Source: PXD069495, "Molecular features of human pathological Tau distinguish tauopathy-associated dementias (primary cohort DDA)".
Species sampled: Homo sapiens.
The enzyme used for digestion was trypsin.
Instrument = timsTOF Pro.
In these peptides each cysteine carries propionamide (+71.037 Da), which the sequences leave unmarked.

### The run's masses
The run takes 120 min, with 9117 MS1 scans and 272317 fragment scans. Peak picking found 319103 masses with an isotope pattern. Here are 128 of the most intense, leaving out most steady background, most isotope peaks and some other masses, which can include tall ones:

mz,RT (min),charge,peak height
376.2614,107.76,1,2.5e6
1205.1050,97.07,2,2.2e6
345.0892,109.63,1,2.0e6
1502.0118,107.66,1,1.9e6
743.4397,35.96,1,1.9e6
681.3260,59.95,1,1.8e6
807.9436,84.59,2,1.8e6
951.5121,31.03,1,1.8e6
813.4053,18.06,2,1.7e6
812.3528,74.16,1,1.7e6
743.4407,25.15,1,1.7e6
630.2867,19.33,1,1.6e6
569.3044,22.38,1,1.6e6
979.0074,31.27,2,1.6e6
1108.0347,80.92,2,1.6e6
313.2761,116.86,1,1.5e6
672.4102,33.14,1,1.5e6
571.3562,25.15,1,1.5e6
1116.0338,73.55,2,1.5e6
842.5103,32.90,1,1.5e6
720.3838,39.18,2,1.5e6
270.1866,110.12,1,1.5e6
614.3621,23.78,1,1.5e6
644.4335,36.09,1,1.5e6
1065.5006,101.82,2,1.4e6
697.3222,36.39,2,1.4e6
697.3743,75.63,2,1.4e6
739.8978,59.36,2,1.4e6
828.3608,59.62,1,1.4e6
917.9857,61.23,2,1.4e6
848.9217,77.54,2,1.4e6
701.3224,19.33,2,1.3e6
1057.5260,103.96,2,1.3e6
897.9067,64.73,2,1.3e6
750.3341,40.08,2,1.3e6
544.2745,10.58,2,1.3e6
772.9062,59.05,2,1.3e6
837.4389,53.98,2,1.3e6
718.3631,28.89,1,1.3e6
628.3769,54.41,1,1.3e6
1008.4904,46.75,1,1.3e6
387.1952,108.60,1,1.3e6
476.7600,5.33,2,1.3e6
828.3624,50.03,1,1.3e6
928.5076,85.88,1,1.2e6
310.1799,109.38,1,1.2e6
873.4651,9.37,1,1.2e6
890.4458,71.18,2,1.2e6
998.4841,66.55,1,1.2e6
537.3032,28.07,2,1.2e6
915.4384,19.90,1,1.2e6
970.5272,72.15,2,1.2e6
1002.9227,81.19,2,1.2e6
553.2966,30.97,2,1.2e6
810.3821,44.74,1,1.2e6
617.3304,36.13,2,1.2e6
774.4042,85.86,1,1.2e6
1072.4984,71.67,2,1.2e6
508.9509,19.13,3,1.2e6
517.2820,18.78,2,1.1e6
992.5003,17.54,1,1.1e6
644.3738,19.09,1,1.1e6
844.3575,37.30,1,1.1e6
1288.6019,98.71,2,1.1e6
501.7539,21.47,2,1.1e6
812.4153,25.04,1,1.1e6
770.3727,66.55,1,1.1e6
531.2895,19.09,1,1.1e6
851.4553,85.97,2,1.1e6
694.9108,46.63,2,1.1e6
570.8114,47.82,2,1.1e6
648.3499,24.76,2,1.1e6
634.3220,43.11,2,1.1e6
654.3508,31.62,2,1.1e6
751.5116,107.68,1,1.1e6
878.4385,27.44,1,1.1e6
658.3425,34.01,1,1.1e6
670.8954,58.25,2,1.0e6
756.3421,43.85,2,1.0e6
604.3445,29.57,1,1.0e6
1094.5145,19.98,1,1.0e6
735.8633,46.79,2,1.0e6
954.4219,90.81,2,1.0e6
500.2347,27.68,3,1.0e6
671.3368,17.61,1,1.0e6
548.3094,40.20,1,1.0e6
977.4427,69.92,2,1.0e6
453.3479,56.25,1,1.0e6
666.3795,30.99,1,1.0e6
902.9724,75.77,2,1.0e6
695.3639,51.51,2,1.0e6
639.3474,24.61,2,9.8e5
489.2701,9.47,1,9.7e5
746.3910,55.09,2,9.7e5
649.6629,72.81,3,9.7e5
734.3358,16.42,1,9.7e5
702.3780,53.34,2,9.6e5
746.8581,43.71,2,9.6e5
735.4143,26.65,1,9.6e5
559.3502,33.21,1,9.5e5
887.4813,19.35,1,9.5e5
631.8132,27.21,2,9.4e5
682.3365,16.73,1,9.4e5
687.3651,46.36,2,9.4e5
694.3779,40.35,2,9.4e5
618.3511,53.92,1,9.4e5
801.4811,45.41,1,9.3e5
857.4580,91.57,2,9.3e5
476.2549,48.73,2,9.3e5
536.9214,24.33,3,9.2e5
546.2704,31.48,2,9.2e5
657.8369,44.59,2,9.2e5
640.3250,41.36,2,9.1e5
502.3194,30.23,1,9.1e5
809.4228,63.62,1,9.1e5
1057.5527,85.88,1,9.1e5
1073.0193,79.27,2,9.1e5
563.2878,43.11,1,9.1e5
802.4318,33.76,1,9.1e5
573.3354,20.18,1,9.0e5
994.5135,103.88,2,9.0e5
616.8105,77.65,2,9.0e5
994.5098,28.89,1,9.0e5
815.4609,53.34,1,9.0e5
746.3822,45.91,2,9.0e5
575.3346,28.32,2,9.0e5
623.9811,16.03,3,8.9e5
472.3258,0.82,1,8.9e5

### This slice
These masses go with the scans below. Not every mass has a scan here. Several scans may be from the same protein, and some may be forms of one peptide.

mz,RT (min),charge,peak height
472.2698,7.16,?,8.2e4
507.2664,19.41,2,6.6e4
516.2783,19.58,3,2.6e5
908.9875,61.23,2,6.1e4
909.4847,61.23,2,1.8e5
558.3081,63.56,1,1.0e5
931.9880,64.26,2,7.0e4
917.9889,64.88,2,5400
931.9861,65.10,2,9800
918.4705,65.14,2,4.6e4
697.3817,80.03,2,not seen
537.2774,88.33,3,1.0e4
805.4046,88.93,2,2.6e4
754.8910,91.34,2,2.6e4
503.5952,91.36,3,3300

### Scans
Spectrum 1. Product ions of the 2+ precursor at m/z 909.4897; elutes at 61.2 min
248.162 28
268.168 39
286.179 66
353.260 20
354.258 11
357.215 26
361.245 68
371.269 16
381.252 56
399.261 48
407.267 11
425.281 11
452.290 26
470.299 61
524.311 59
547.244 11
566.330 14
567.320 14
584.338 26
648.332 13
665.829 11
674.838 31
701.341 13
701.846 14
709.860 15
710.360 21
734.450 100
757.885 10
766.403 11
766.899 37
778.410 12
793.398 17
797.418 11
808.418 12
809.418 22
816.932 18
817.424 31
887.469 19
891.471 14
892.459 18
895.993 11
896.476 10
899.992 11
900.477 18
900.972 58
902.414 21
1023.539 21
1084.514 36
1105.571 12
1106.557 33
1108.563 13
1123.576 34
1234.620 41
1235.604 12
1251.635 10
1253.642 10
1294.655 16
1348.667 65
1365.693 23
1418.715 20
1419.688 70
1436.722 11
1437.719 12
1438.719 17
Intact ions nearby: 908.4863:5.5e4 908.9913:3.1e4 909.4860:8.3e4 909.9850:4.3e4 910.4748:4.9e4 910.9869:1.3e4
Explained peaks: 248.162 -> y2; 268.168 -> b3-H2O; 286.179 -> b3; 361.245 -> y3; 371.269 -> a4; 381.252 -> b4-H2O; 399.261 -> b4; 452.290 -> b5-H2O; 470.299 -> b5; 524.311 -> y4; 566.330 -> b6-H2O; 567.320 -> b6-NH3; 584.338 -> b6; 665.829 -> y11-H2O(2+); 674.838 -> y11(2+); 701.341 -> y12-H2O(2+); 701.846 -> y12-NH3(2+); 710.360 -> y12(2+); 734.450 -> y6; 757.885 -> y13-H2O(2+); 766.899 -> y13(2+); 778.410 -> b8-H2O; 808.418 -> y14-H2O(2+); 817.424 -> y14(2+); 891.471 -> y7-NH3; 892.459 -> b9-H2O; 900.477 -> precursor-H2O(2+); 900.972 -> precursor-NH3(2+); 1084.514 -> b10; 1105.571 -> y9-H2O; 1106.557 -> y9-NH3; 1123.576 -> y9; 1234.620 -> y10; 1294.655 -> b12; 1348.667 -> y11; 1419.688 -> y12
Assignment: AITIANQ[Ammonia-loss]TNCPLYITK
Chance of being right: 30%
Alternatives: AITIAN[Ammonia-loss]QTNCPLYITK - 10%
The doubt is over which residue is modified.
Protein: Dihydropyrimidinase-related protein 2 (DPYSL2, Q16555), if the peptide is right

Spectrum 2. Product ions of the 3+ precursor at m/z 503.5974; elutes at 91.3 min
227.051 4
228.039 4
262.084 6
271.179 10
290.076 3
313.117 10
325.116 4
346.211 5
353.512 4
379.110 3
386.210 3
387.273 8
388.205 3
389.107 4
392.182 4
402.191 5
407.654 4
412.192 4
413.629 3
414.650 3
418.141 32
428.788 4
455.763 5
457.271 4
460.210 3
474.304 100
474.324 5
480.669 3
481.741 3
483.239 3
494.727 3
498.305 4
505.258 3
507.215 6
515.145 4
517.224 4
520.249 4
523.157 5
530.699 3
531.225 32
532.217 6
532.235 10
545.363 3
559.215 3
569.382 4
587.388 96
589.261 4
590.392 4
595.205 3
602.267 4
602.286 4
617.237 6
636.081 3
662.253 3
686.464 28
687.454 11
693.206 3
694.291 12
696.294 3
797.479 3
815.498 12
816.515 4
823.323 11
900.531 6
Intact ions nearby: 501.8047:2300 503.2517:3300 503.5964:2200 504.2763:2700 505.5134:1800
Explained peaks: 262.084 -> a2; 271.179 -> y2-NH3; 290.076 -> b2; 387.273 -> y3; 392.182 -> internal-YEV; 418.141 -> b3; 457.271 -> y4-NH3; 474.304 -> y4; 531.225 -> b4; 569.382 -> y5-H2O; 587.388 -> y5; 686.464 -> y6; 694.291 -> b5; 797.479 -> y7-H2O; 815.498 -> y7; 823.323 -> b6
Assignment: DCQIYEVLSVIR
Chance of being right: 99%
Alternatives: none
Protein: Dihydropyrimidinase-related protein 2 (DPYSL2, Q16555)

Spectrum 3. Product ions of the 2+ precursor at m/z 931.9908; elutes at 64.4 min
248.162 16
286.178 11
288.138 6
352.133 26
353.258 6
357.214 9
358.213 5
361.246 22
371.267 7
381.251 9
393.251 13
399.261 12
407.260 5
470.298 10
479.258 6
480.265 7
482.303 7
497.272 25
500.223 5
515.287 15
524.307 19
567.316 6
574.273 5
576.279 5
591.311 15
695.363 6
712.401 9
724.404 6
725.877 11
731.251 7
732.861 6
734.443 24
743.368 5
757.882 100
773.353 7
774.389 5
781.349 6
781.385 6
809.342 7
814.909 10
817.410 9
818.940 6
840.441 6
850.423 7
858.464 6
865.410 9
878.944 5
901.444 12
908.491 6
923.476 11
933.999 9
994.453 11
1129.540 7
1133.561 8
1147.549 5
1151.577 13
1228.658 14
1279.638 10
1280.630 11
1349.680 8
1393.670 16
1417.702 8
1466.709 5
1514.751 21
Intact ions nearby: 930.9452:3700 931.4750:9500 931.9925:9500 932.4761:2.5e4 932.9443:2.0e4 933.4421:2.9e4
Explained peaks: 248.162 -> y2; 286.178 -> b3; 361.246 -> y3; 371.267 -> a4; 381.251 -> b4-H2O; 399.261 -> b4; 470.298 -> b5; 524.307 -> y4; 567.316 -> b6-NH3; 695.363 -> b7-NH3; 712.401 -> b7; 732.861 -> y12(2+); 734.443 -> y6; 908.491 -> y7; 923.476 -> precursor-NH3(2+); 1129.540 -> b10; 1133.561 -> y9-H2O; 1151.577 -> y9; 1279.638 -> y10; 1280.630 -> y10 isotope; 1393.670 -> y11
Assignment: AITIANQT[Formyl]NCPLYITK
Chance of being right: 90%
Alternatives: none
Protein: Dihydropyrimidinase-related protein 2 (DPYSL2, Q16555)

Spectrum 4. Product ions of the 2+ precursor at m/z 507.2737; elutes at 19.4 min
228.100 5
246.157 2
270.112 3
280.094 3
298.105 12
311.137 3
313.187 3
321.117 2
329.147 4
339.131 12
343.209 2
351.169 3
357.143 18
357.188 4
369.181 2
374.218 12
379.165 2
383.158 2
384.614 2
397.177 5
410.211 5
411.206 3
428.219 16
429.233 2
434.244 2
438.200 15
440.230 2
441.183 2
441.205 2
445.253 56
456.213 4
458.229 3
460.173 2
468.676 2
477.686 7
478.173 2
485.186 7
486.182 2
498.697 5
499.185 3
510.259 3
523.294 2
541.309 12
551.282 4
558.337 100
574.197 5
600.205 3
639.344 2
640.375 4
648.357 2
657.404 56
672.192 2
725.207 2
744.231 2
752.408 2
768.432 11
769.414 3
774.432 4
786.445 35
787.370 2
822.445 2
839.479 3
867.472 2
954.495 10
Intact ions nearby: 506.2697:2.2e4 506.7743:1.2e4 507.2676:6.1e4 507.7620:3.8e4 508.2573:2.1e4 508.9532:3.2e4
Explained peaks: 228.100 -> b3; 246.157 -> y2; 313.187 -> internal-IAQ; 329.147 -> a4; 339.131 -> b4-H2O; 357.143 -> b4; 357.188 -> y3-NH3; 374.218 -> y3; 428.219 -> y4-NH3; 438.200 -> b5-H2O; 445.253 -> y4; 456.213 -> b5; 541.309 -> y5-NH3; 551.282 -> b6-H2O; 558.337 -> y5; 640.375 -> y6-NH3; 657.404 -> y6; 768.432 -> y7-H2O; 769.414 -> y7-NH3; 786.445 -> y7; 839.479 -> y8-H2O
Assignment: S[Dehydrated]SAEVIAQAR
Chance of being right: 40%
Alternatives: SS[Dehydrated]AEVIAQAR - 40%
The doubt is over which residue is modified.
Protein: Dihydropyrimidinase-related protein 2 (DPYSL2, Q16555), if the peptide is right

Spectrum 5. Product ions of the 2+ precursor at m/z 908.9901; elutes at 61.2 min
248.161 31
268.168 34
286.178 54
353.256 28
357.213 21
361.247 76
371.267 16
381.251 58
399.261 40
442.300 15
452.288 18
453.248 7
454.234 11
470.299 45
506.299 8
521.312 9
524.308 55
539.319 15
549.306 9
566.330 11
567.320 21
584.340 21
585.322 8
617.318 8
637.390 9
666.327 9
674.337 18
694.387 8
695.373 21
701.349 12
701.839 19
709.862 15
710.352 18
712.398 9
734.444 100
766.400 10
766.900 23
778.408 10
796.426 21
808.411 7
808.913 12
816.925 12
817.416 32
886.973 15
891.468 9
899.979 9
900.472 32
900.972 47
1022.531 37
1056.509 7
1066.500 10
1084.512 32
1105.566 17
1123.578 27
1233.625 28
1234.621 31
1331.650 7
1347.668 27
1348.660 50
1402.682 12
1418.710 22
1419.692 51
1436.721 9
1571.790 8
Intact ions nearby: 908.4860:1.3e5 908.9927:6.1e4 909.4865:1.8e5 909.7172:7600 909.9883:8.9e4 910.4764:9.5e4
Compared with scan 3, this peptide measures about 46.00 Da lighter. The peaks in common include scan 3's b3, b4, b5, b7, y2, y3, y4 and y6. Shifted by that mass, divided by the ion's charge: scan 3's y9 to 1105.566, y10 to 1233.625, y11 to 1347.668, y12(2+) to 709.862.
Explained peaks: 248.161 -> y2; 268.168 -> b3-H2O; 286.178 -> b3; 361.247 -> y3; 371.267 -> a4; 381.251 -> b4-H2O; 399.261 -> b4; 442.300 -> a5; 452.288 -> b5-H2O; 470.299 -> b5; 506.299 -> y4-H2O; 524.308 -> y4; 566.330 -> b6-H2O; 567.320 -> b6-NH3; 584.340 -> b6; 617.318 -> y10(2+); 637.390 -> y5; 674.337 -> y11(2+); 694.387 -> b7-H2O; 695.373 -> b7-NH3; 701.349 -> y12-NH3(2+); 709.862 -> y12(2+); 712.398 -> b7; 734.444 -> y6; 766.400 -> y13(2+); 778.408 -> b8-NH3; 808.411 -> y14-NH3(2+); 808.913 -> y14-NH3(2+) isotope; 816.925 -> y14(2+); 891.468 -> b9-H2O; 899.979 -> precursor-H2O(2+); 900.472 -> precursor-NH3(2+); 900.972 -> precursor-NH3(2+) isotope; 1022.531 -> y8; 1066.500 -> b10-NH3; 1105.566 -> y9; 1233.625 -> y10; 1234.621 -> y10 isotope; 1347.668 -> y11; 1418.710 -> y12
Assignment: AITIANQT[Dehydrated]NCPLYITK
Chance of being right: 90%
Alternatives: none
Protein: Dihydropyrimidinase-related protein 2 (DPYSL2, Q16555)

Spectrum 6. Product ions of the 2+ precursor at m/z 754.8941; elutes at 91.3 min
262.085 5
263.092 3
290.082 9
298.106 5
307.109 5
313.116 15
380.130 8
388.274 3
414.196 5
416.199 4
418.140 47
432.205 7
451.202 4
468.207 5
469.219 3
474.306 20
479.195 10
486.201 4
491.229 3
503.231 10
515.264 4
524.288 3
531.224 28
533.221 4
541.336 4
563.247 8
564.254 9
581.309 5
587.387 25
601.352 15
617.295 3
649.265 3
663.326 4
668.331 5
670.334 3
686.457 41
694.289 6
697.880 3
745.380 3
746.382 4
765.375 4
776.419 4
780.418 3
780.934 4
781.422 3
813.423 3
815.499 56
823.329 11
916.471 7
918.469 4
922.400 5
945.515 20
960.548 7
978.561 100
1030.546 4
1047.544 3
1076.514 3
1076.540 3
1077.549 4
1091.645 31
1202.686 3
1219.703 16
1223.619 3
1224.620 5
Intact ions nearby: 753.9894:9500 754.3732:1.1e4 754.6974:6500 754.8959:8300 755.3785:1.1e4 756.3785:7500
Same neutral mass as scan 2, at another charge and at about the same time. Recurring here: that scan's b3, b4, b5, b6, y4, y5, y6 and y7.
Explained peaks: 262.085 -> a2; 290.082 -> b2; 416.199 -> internal-CQI; 418.140 -> b3; 474.306 -> y4; 503.231 -> a4; 531.224 -> b4; 587.387 -> y5; 601.352 -> y10-H2O(2+); 686.457 -> y6; 694.289 -> b5; 746.382 -> precursor-NH3(2+); 815.499 -> y7; 823.329 -> b6; 922.400 -> b7; 960.548 -> y8-H2O; 978.561 -> y8; 1091.645 -> y9; 1202.686 -> y10-NH3; 1219.703 -> y10
Assignment: DCQIYEVLSVIR
Chance of being right: 99%
Alternatives: none
Protein: Dihydropyrimidinase-related protein 2 (DPYSL2, Q16555)

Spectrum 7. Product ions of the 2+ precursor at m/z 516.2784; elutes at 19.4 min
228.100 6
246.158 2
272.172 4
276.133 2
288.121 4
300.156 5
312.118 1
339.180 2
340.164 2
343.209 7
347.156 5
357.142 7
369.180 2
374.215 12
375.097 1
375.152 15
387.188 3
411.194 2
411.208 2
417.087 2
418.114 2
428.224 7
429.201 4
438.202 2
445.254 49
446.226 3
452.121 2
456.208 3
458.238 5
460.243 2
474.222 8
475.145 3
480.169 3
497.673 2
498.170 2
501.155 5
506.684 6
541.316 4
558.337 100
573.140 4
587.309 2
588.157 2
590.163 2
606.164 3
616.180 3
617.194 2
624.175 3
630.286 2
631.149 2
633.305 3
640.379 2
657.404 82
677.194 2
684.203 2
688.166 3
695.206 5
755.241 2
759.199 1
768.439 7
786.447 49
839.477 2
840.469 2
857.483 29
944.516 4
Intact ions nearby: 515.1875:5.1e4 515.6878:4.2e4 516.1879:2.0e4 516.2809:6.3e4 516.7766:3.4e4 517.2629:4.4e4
Explained peaks: 228.100 -> b3-H2O; 246.158 -> y2; 288.121 -> internal-SAE; 300.156 -> internal-AEV; 347.156 -> a4; 357.142 -> b4-H2O; 374.215 -> y3; 375.152 -> b4; 387.188 -> internal-SAEV; 428.224 -> y4-NH3; 445.254 -> y4; 446.226 -> a5; 456.208 -> b5-H2O; 474.222 -> b5; 541.316 -> y5-NH3; 558.337 -> y5; 587.309 -> b6; 640.379 -> y6-NH3; 657.404 -> y6; 768.439 -> y7-H2O; 786.447 -> y7; 839.477 -> y8-H2O; 857.483 -> y8; 944.516 -> y9
Assignment: SSAEVIAQAR
Chance of being right: 99%
Alternatives: none
Protein: Dihydropyrimidinase-related protein 2 (DPYSL2, Q16555)

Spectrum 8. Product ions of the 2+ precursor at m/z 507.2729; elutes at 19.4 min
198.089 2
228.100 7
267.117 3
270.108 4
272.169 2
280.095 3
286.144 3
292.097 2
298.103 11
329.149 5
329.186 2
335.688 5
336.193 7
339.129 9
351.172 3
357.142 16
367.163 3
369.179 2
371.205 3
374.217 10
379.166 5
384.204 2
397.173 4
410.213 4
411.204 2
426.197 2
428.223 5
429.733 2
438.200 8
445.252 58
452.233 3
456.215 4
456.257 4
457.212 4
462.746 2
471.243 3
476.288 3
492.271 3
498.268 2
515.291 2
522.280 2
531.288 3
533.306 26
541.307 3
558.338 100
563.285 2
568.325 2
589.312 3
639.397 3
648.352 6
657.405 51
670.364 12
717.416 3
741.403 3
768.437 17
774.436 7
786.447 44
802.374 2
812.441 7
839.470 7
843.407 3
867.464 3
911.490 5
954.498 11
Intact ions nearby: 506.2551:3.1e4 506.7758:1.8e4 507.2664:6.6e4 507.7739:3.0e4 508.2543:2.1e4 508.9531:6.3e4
Explained peaks: 228.100 -> b3; 329.149 -> a4; 339.129 -> b4-H2O; 357.142 -> b4; 374.217 -> y3; 428.223 -> y4-NH3; 438.200 -> b5-H2O; 445.252 -> y4; 456.215 -> b5; 498.268 -> precursor-H2O(2+); 541.307 -> y5-NH3; 558.338 -> y5; 657.405 -> y6; 768.437 -> y7-H2O; 786.447 -> y7; 839.470 -> y8-H2O
Assignment: S[Dehydrated]SAEVIAQAR
Chance of being right: 30%
Alternatives: SS[Dehydrated]AEVIAQAR - 30%; SSAE[Dehydrated]VIAQAR - 25%
The doubt is over which residue is modified.
Protein: Dihydropyrimidinase-related protein 2 (DPYSL2, Q16555)

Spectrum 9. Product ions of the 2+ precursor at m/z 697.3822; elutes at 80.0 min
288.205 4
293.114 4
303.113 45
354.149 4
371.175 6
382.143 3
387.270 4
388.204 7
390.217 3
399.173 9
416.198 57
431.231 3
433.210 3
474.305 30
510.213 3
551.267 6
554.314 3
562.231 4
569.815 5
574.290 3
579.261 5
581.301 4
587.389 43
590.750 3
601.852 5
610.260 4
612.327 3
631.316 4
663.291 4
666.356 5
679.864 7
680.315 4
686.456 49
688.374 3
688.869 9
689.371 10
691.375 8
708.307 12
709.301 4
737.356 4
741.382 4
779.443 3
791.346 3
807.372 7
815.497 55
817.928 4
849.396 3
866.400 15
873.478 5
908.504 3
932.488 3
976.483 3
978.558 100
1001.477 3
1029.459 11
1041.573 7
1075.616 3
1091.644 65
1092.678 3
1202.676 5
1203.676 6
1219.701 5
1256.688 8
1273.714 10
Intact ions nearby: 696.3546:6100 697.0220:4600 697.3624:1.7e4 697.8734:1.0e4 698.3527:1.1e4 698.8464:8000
Compared with scan 2, this peptide measures about 115.02 Da lighter. The peaks in common include that scan's y3, y4, y5, y6 and y7. Shifted by that mass: scan 2's b3 to 303.113 (b2 here), b4 to 416.198 (b3 here), b5 to 579.261 (b4 here), b6 to 708.307 (b5 here).
Explained peaks: 288.205 -> y2; 293.114 -> internal-YE; 303.113 -> b2; 387.270 -> y3; 388.204 -> a3; 399.173 -> b3-NH3; 416.198 -> b3; 474.305 -> y4; 551.267 -> a4; 562.231 -> b4-NH3; 579.261 -> b4; 587.389 -> y5; 601.852 -> y10-NH3(2+); 686.456 -> y6; 688.374 -> precursor-H2O(2+); 688.869 -> precursor-NH3(2+); 689.371 -> precursor-NH3(2+) isotope; 708.307 -> b5; 807.372 -> b6; 815.497 -> y7; 978.558 -> y8; 1091.644 -> y9; 1202.676 -> y10-NH3; 1203.676 -> y10-NH3 isotope; 1219.701 -> y10
Assignment: CQIYEVLSVIR
Chance of being right: 99%
Alternatives: none
Protein: Dihydropyrimidinase-related protein 2 (DPYSL2, Q16555)

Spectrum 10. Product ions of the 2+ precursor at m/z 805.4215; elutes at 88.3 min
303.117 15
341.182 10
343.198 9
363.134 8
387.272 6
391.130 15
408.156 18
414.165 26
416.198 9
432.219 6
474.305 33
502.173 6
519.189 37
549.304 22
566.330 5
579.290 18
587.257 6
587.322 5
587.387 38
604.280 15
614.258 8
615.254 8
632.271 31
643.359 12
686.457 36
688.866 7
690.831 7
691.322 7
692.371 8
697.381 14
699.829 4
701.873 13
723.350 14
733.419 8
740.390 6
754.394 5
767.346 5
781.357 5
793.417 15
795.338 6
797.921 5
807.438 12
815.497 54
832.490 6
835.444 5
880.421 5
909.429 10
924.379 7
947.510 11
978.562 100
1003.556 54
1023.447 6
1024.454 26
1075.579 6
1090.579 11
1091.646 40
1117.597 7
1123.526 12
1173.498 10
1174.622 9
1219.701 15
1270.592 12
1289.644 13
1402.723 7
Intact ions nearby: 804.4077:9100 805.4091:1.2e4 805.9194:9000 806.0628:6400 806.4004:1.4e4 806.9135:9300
Against scan 6, the neutral mass is about 101.05 Da heavier. Shared peaks include that scan's y4, y5, y6, y7, y8, y9 and y10. Shifted by that mass: that scan's b2 to 391.130 (b3 here), b3 to 519.189 (b4 here), b4 to 632.271 (b5 here), b5 to 795.338 (b6 here), b6 to 924.379 (b7 here).
Explained peaks: 363.134 -> a3; 387.272 -> y3; 391.130 -> b3; 416.198 -> internal-CQI; 474.305 -> y4; 519.189 -> b4; 587.387 -> y5; 604.280 -> a5; 614.258 -> b5-H2O; 615.254 -> b5-NH3; 632.271 -> b5; 686.457 -> y6; 688.866 -> y11-NH3(2+); 697.381 -> y11(2+); 795.338 -> b6; 815.497 -> y7; 924.379 -> b7; 978.562 -> y8; 1023.447 -> b8; 1091.646 -> y9; 1219.701 -> y10
Assignment: TDCQIYEVLSVIR
Chance of being right: 99%
Alternatives: none
Protein: Dihydropyrimidinase-related protein 2 (DPYSL2, Q16555)

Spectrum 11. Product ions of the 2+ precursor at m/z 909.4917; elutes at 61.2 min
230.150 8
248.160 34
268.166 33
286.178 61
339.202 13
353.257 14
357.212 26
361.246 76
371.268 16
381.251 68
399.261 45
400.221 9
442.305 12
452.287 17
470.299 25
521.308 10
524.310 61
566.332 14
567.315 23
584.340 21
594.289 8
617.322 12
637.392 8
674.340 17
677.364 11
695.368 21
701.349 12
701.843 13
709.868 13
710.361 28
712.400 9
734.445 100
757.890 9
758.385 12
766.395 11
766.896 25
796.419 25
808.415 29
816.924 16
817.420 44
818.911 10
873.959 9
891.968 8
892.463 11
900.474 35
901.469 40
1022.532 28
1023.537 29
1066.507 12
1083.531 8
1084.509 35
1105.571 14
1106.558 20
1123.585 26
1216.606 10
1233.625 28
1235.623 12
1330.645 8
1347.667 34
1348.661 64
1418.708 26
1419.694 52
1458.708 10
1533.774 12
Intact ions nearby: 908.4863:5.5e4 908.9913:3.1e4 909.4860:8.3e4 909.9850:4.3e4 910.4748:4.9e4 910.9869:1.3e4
Explained peaks: 230.150 -> y2-H2O; 248.160 -> y2; 268.166 -> b3-H2O; 286.178 -> b3; 361.246 -> y3; 371.268 -> a4; 381.251 -> b4-H2O; 399.261 -> b4; 400.221 -> internal-TIAN; 442.305 -> a5; 452.287 -> b5-H2O; 470.299 -> b5; 524.310 -> y4; 566.332 -> b6-H2O; 567.315 -> b6-NH3; 584.340 -> b6; 637.392 -> y5; 677.364 -> b7-H2O; 695.368 -> b7; 701.349 -> y12-H2O(2+); 701.843 -> y12-NH3(2+); 710.361 -> y12(2+); 734.445 -> y6; 757.890 -> y13-H2O(2+); 758.385 -> y13-NH3(2+); 766.896 -> y13(2+); 796.419 -> b8; 808.415 -> y14-H2O(2+); 817.420 -> y14(2+); 873.959 -> y15(2+); 892.463 -> b9-H2O; 900.474 -> precursor-H2O(2+); 1022.532 -> y8; 1023.537 -> y8 isotope; 1066.507 -> b10-H2O; 1084.509 -> b10; 1105.571 -> y9-H2O; 1106.558 -> y9-NH3; 1123.585 -> y9; 1216.606 -> y10-H2O; 1330.645 -> y11-H2O; 1348.661 -> y11; 1419.694 -> y12
Assignment: AITIANQ[Ammonia-loss]TNCPLYITK
Chance of being right: 40%
Alternatives: none
Protein: Dihydropyrimidinase-related protein 2 (DPYSL2, Q16555), if the peptide is right

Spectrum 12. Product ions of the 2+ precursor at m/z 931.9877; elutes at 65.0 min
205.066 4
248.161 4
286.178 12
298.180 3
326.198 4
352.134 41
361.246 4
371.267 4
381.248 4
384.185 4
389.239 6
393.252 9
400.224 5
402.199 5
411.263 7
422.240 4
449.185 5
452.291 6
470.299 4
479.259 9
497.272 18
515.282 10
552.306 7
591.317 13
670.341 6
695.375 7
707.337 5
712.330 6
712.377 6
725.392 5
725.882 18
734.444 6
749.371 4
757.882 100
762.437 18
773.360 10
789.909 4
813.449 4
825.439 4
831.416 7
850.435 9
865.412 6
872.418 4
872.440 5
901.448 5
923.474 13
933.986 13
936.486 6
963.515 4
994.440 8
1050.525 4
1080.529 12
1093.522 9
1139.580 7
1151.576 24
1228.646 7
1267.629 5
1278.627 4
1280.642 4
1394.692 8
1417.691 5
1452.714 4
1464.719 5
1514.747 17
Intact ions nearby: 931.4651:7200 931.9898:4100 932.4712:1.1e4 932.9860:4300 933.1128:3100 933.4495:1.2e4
Explained peaks: 286.178 -> b3; 381.248 -> b4-H2O; 389.239 -> y3; 452.291 -> b5-H2O; 470.299 -> b5; 552.306 -> y4; 695.375 -> b7-NH3; 762.437 -> y6; 813.449 -> b8; 831.416 -> y14-NH3(2+); 923.474 -> precursor-NH3(2+); 936.486 -> y7; 1050.525 -> y8; 1151.576 -> y9; 1464.719 -> y12
Assignment: AITIANQTNCPLYIT[Formyl]K
Chance of being right: 40%
Alternatives: AITIANQTNCPLYITK[Formyl] - 30%
The doubt is over which residue is modified.
Protein: Dihydropyrimidinase-related protein 2 (DPYSL2, Q16555), if the peptide is right

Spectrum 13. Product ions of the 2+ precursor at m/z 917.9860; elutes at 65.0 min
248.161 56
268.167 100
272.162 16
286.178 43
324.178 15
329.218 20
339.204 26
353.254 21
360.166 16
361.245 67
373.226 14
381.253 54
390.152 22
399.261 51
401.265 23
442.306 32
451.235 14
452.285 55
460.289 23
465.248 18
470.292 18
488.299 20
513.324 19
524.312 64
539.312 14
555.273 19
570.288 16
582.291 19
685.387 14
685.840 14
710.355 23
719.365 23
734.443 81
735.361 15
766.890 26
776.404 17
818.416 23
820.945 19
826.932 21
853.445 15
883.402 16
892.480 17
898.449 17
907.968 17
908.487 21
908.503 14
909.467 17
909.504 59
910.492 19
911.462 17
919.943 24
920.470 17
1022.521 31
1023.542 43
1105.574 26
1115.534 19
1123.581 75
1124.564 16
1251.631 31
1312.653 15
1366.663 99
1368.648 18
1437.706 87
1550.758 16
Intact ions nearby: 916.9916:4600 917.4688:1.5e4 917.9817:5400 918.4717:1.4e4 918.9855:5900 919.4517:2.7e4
Compared with scan 5, the neutral mass is about 17.99 Da heavier. Shared peaks include that scan's b3, b4, b5, y2, y3, y4, y6 and y8. Shifted by that mass: that scan's y9 to 1123.581, y10 to 1251.631.
Explained peaks: 248.161 -> y2; 268.167 -> b3-H2O; 286.178 -> b3; 361.245 -> y3; 381.253 -> b4-H2O; 399.261 -> b4; 452.285 -> b5-H2O; 470.292 -> b5; 524.312 -> y4; 710.355 -> y12-NH3(2+); 734.443 -> y6; 766.890 -> y13-NH3(2+); 908.487 -> y7; 909.467 -> precursor-NH3(2+); 1022.521 -> y8; 1105.574 -> y9-H2O; 1123.581 -> y9; 1251.631 -> y10
Assignment: AITIANQTNCPLYITK
Chance of being right: 99%
Alternatives: none
Protein: Dihydropyrimidinase-related protein 2 (DPYSL2, Q16555)

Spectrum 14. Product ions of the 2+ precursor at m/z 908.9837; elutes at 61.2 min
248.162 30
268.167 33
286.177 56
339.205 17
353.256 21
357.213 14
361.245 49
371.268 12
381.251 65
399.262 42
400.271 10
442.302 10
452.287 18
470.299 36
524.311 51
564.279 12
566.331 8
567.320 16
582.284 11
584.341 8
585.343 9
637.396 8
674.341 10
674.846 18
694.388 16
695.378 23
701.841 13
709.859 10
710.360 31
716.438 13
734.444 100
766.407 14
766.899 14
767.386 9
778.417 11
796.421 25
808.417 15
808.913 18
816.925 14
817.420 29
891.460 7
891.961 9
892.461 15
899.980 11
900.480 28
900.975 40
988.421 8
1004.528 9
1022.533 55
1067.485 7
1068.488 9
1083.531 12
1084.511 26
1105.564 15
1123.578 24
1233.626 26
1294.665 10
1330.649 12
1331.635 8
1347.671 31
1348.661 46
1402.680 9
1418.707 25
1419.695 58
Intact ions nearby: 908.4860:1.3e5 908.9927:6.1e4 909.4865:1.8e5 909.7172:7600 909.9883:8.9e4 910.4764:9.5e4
The same precursor as scan 5 and at about the same time. The peaks in common include that scan's y9, y10, y11, y11(2+), y12, y12(2+), y13(2+) and y14(2+).
Explained peaks: 248.162 -> y2; 268.167 -> b3-H2O; 286.177 -> b3; 361.245 -> y3; 371.268 -> a4; 381.251 -> b4-H2O; 399.262 -> b4; 442.302 -> a5; 452.287 -> b5-H2O; 470.299 -> b5; 524.311 -> y4; 566.331 -> b6-H2O; 567.320 -> b6-NH3; 584.341 -> b6; 637.396 -> y5; 674.341 -> y11(2+); 694.388 -> b7-H2O; 695.378 -> b7-NH3; 709.859 -> y12(2+); 716.438 -> y6-H2O; 734.444 -> y6; 766.407 -> y13(2+); 778.417 -> b8-NH3; 808.417 -> y14-NH3(2+); 808.913 -> y14-NH3(2+) isotope; 816.925 -> y14(2+); 891.460 -> b9-H2O; 892.461 -> b9-NH3; 899.980 -> precursor-H2O(2+); 900.480 -> precursor-NH3(2+); 900.975 -> precursor-NH3(2+) isotope; 1004.528 -> y8-H2O; 1022.533 -> y8; 1083.531 -> b10; 1105.564 -> y9; 1233.626 -> y10; 1330.649 -> y11-NH3; 1347.671 -> y11; 1418.707 -> y12
Assignment: AITIANQT[Dehydrated]NCPLYITK
Chance of being right: 85%
Alternatives: none
Protein: Dihydropyrimidinase-related protein 2 (DPYSL2, Q16555)

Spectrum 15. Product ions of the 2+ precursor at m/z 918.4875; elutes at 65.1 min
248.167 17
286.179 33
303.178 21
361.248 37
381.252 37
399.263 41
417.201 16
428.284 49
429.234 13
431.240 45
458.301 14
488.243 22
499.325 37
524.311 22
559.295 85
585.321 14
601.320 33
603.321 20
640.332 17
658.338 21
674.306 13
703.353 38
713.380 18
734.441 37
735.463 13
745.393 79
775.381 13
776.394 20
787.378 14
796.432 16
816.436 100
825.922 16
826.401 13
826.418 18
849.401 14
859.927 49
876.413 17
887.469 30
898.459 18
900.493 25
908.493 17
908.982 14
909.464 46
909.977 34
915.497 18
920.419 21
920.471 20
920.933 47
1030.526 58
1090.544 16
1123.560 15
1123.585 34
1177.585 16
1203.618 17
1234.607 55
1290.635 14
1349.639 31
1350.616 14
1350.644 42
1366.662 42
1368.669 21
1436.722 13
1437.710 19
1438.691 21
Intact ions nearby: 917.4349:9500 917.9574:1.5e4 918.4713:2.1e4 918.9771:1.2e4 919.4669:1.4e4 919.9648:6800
Relative to scan 13, this peptide measures about 1.00 Da heavier. Recurring here: that scan's b3, b4, y3, y4, y6, y7 and y9.
Explained peaks: 286.179 -> b3; 361.248 -> y3; 381.252 -> b4-H2O; 399.263 -> b4; 524.311 -> y4; 585.321 -> b6; 713.380 -> b7; 734.441 -> y6; 796.432 -> b8-H2O; 826.418 -> y14(2+); 908.493 -> y7; 909.464 -> precursor-H2O(2+); 909.977 -> precursor-NH3(2+); 1123.585 -> y9; 1234.607 -> y10-NH3; 1349.639 -> y11-NH3; 1350.644 -> y11-NH3 isotope; 1366.662 -> y11; 1437.710 -> y12
Assignment: AITIAN[Deamidated]QTNCPLYITK
Chance of being right: 95%
Alternatives: none
Protein: Dihydropyrimidinase-related protein 2 (DPYSL2, Q16555)

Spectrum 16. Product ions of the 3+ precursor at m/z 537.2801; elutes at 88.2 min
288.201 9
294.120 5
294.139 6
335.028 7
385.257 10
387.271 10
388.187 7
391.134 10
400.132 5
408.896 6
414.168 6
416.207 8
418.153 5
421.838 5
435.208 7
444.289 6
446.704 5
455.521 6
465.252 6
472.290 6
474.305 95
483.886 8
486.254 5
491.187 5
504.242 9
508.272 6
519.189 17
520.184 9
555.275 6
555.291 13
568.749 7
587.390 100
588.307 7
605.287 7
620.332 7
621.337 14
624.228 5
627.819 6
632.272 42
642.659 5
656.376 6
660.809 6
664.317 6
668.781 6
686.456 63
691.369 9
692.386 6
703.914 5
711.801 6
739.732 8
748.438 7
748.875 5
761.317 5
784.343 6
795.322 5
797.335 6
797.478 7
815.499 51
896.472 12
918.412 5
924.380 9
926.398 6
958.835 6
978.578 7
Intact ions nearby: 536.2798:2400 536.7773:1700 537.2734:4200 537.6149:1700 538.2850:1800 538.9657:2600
The same neutral mass as scan 10, in a different charge state and at about the same time. Shared peaks include scan 10's b5, b7, y3, y4, y5, y6, y7 and y8.
Explained peaks: 288.201 -> y2; 387.271 -> y3; 391.134 -> b3; 474.305 -> y4; 519.189 -> b4; 587.390 -> y5; 632.272 -> b5; 686.456 -> y6; 815.499 -> y7; 924.380 -> b7; 978.578 -> y8
Assignment: TDCQIYEVLSVIR
Chance of being right: 99%
Alternatives: none
Protein: Dihydropyrimidinase-related protein 2 (DPYSL2, Q16555)

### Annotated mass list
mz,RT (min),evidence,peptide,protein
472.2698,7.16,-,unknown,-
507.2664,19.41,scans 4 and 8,S[Dehydrated]SAEVIAQAR (only a guess),"DPYSL2, if the peptide is right"
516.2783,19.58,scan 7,SSAEVIAQAR,DPYSL2
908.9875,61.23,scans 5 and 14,AITIANQT[Dehydrated]NCPLYITK,DPYSL2
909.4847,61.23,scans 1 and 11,AITIANQ[Ammonia-loss]TNCPLYITK (only a guess),"DPYSL2, if the peptide is right"
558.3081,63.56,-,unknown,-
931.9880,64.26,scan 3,AITIANQT[Formyl]NCPLYITK,DPYSL2
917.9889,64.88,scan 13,AITIANQTNCPLYITK,DPYSL2
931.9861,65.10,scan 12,AITIANQTNCPLYIT[Formyl]K (only a guess),"DPYSL2, if the peptide is right"
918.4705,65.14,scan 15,AITIAN[Deamidated]QTNCPLYITK,DPYSL2
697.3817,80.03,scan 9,CQIYEVLSVIR,DPYSL2
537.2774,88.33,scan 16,TDCQIYEVLSVIR,DPYSL2
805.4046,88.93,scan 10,TDCQIYEVLSVIR,DPYSL2
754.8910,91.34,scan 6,DCQIYEVLSVIR,DPYSL2
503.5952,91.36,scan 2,DCQIYEVLSVIR,DPYSL2

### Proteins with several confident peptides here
- Scans 2, 3, 5, 6, 7, 8, 9, 10, 13, 14, 15 and 16: 5 peptides of Dihydropyrimidinase-related protein 2 (DPYSL2, Q16555). These scans cover residues 177-189, 239-254 and 259-268 of its 572 residues. Scans 1, 4, 11 and 12 may belong here too.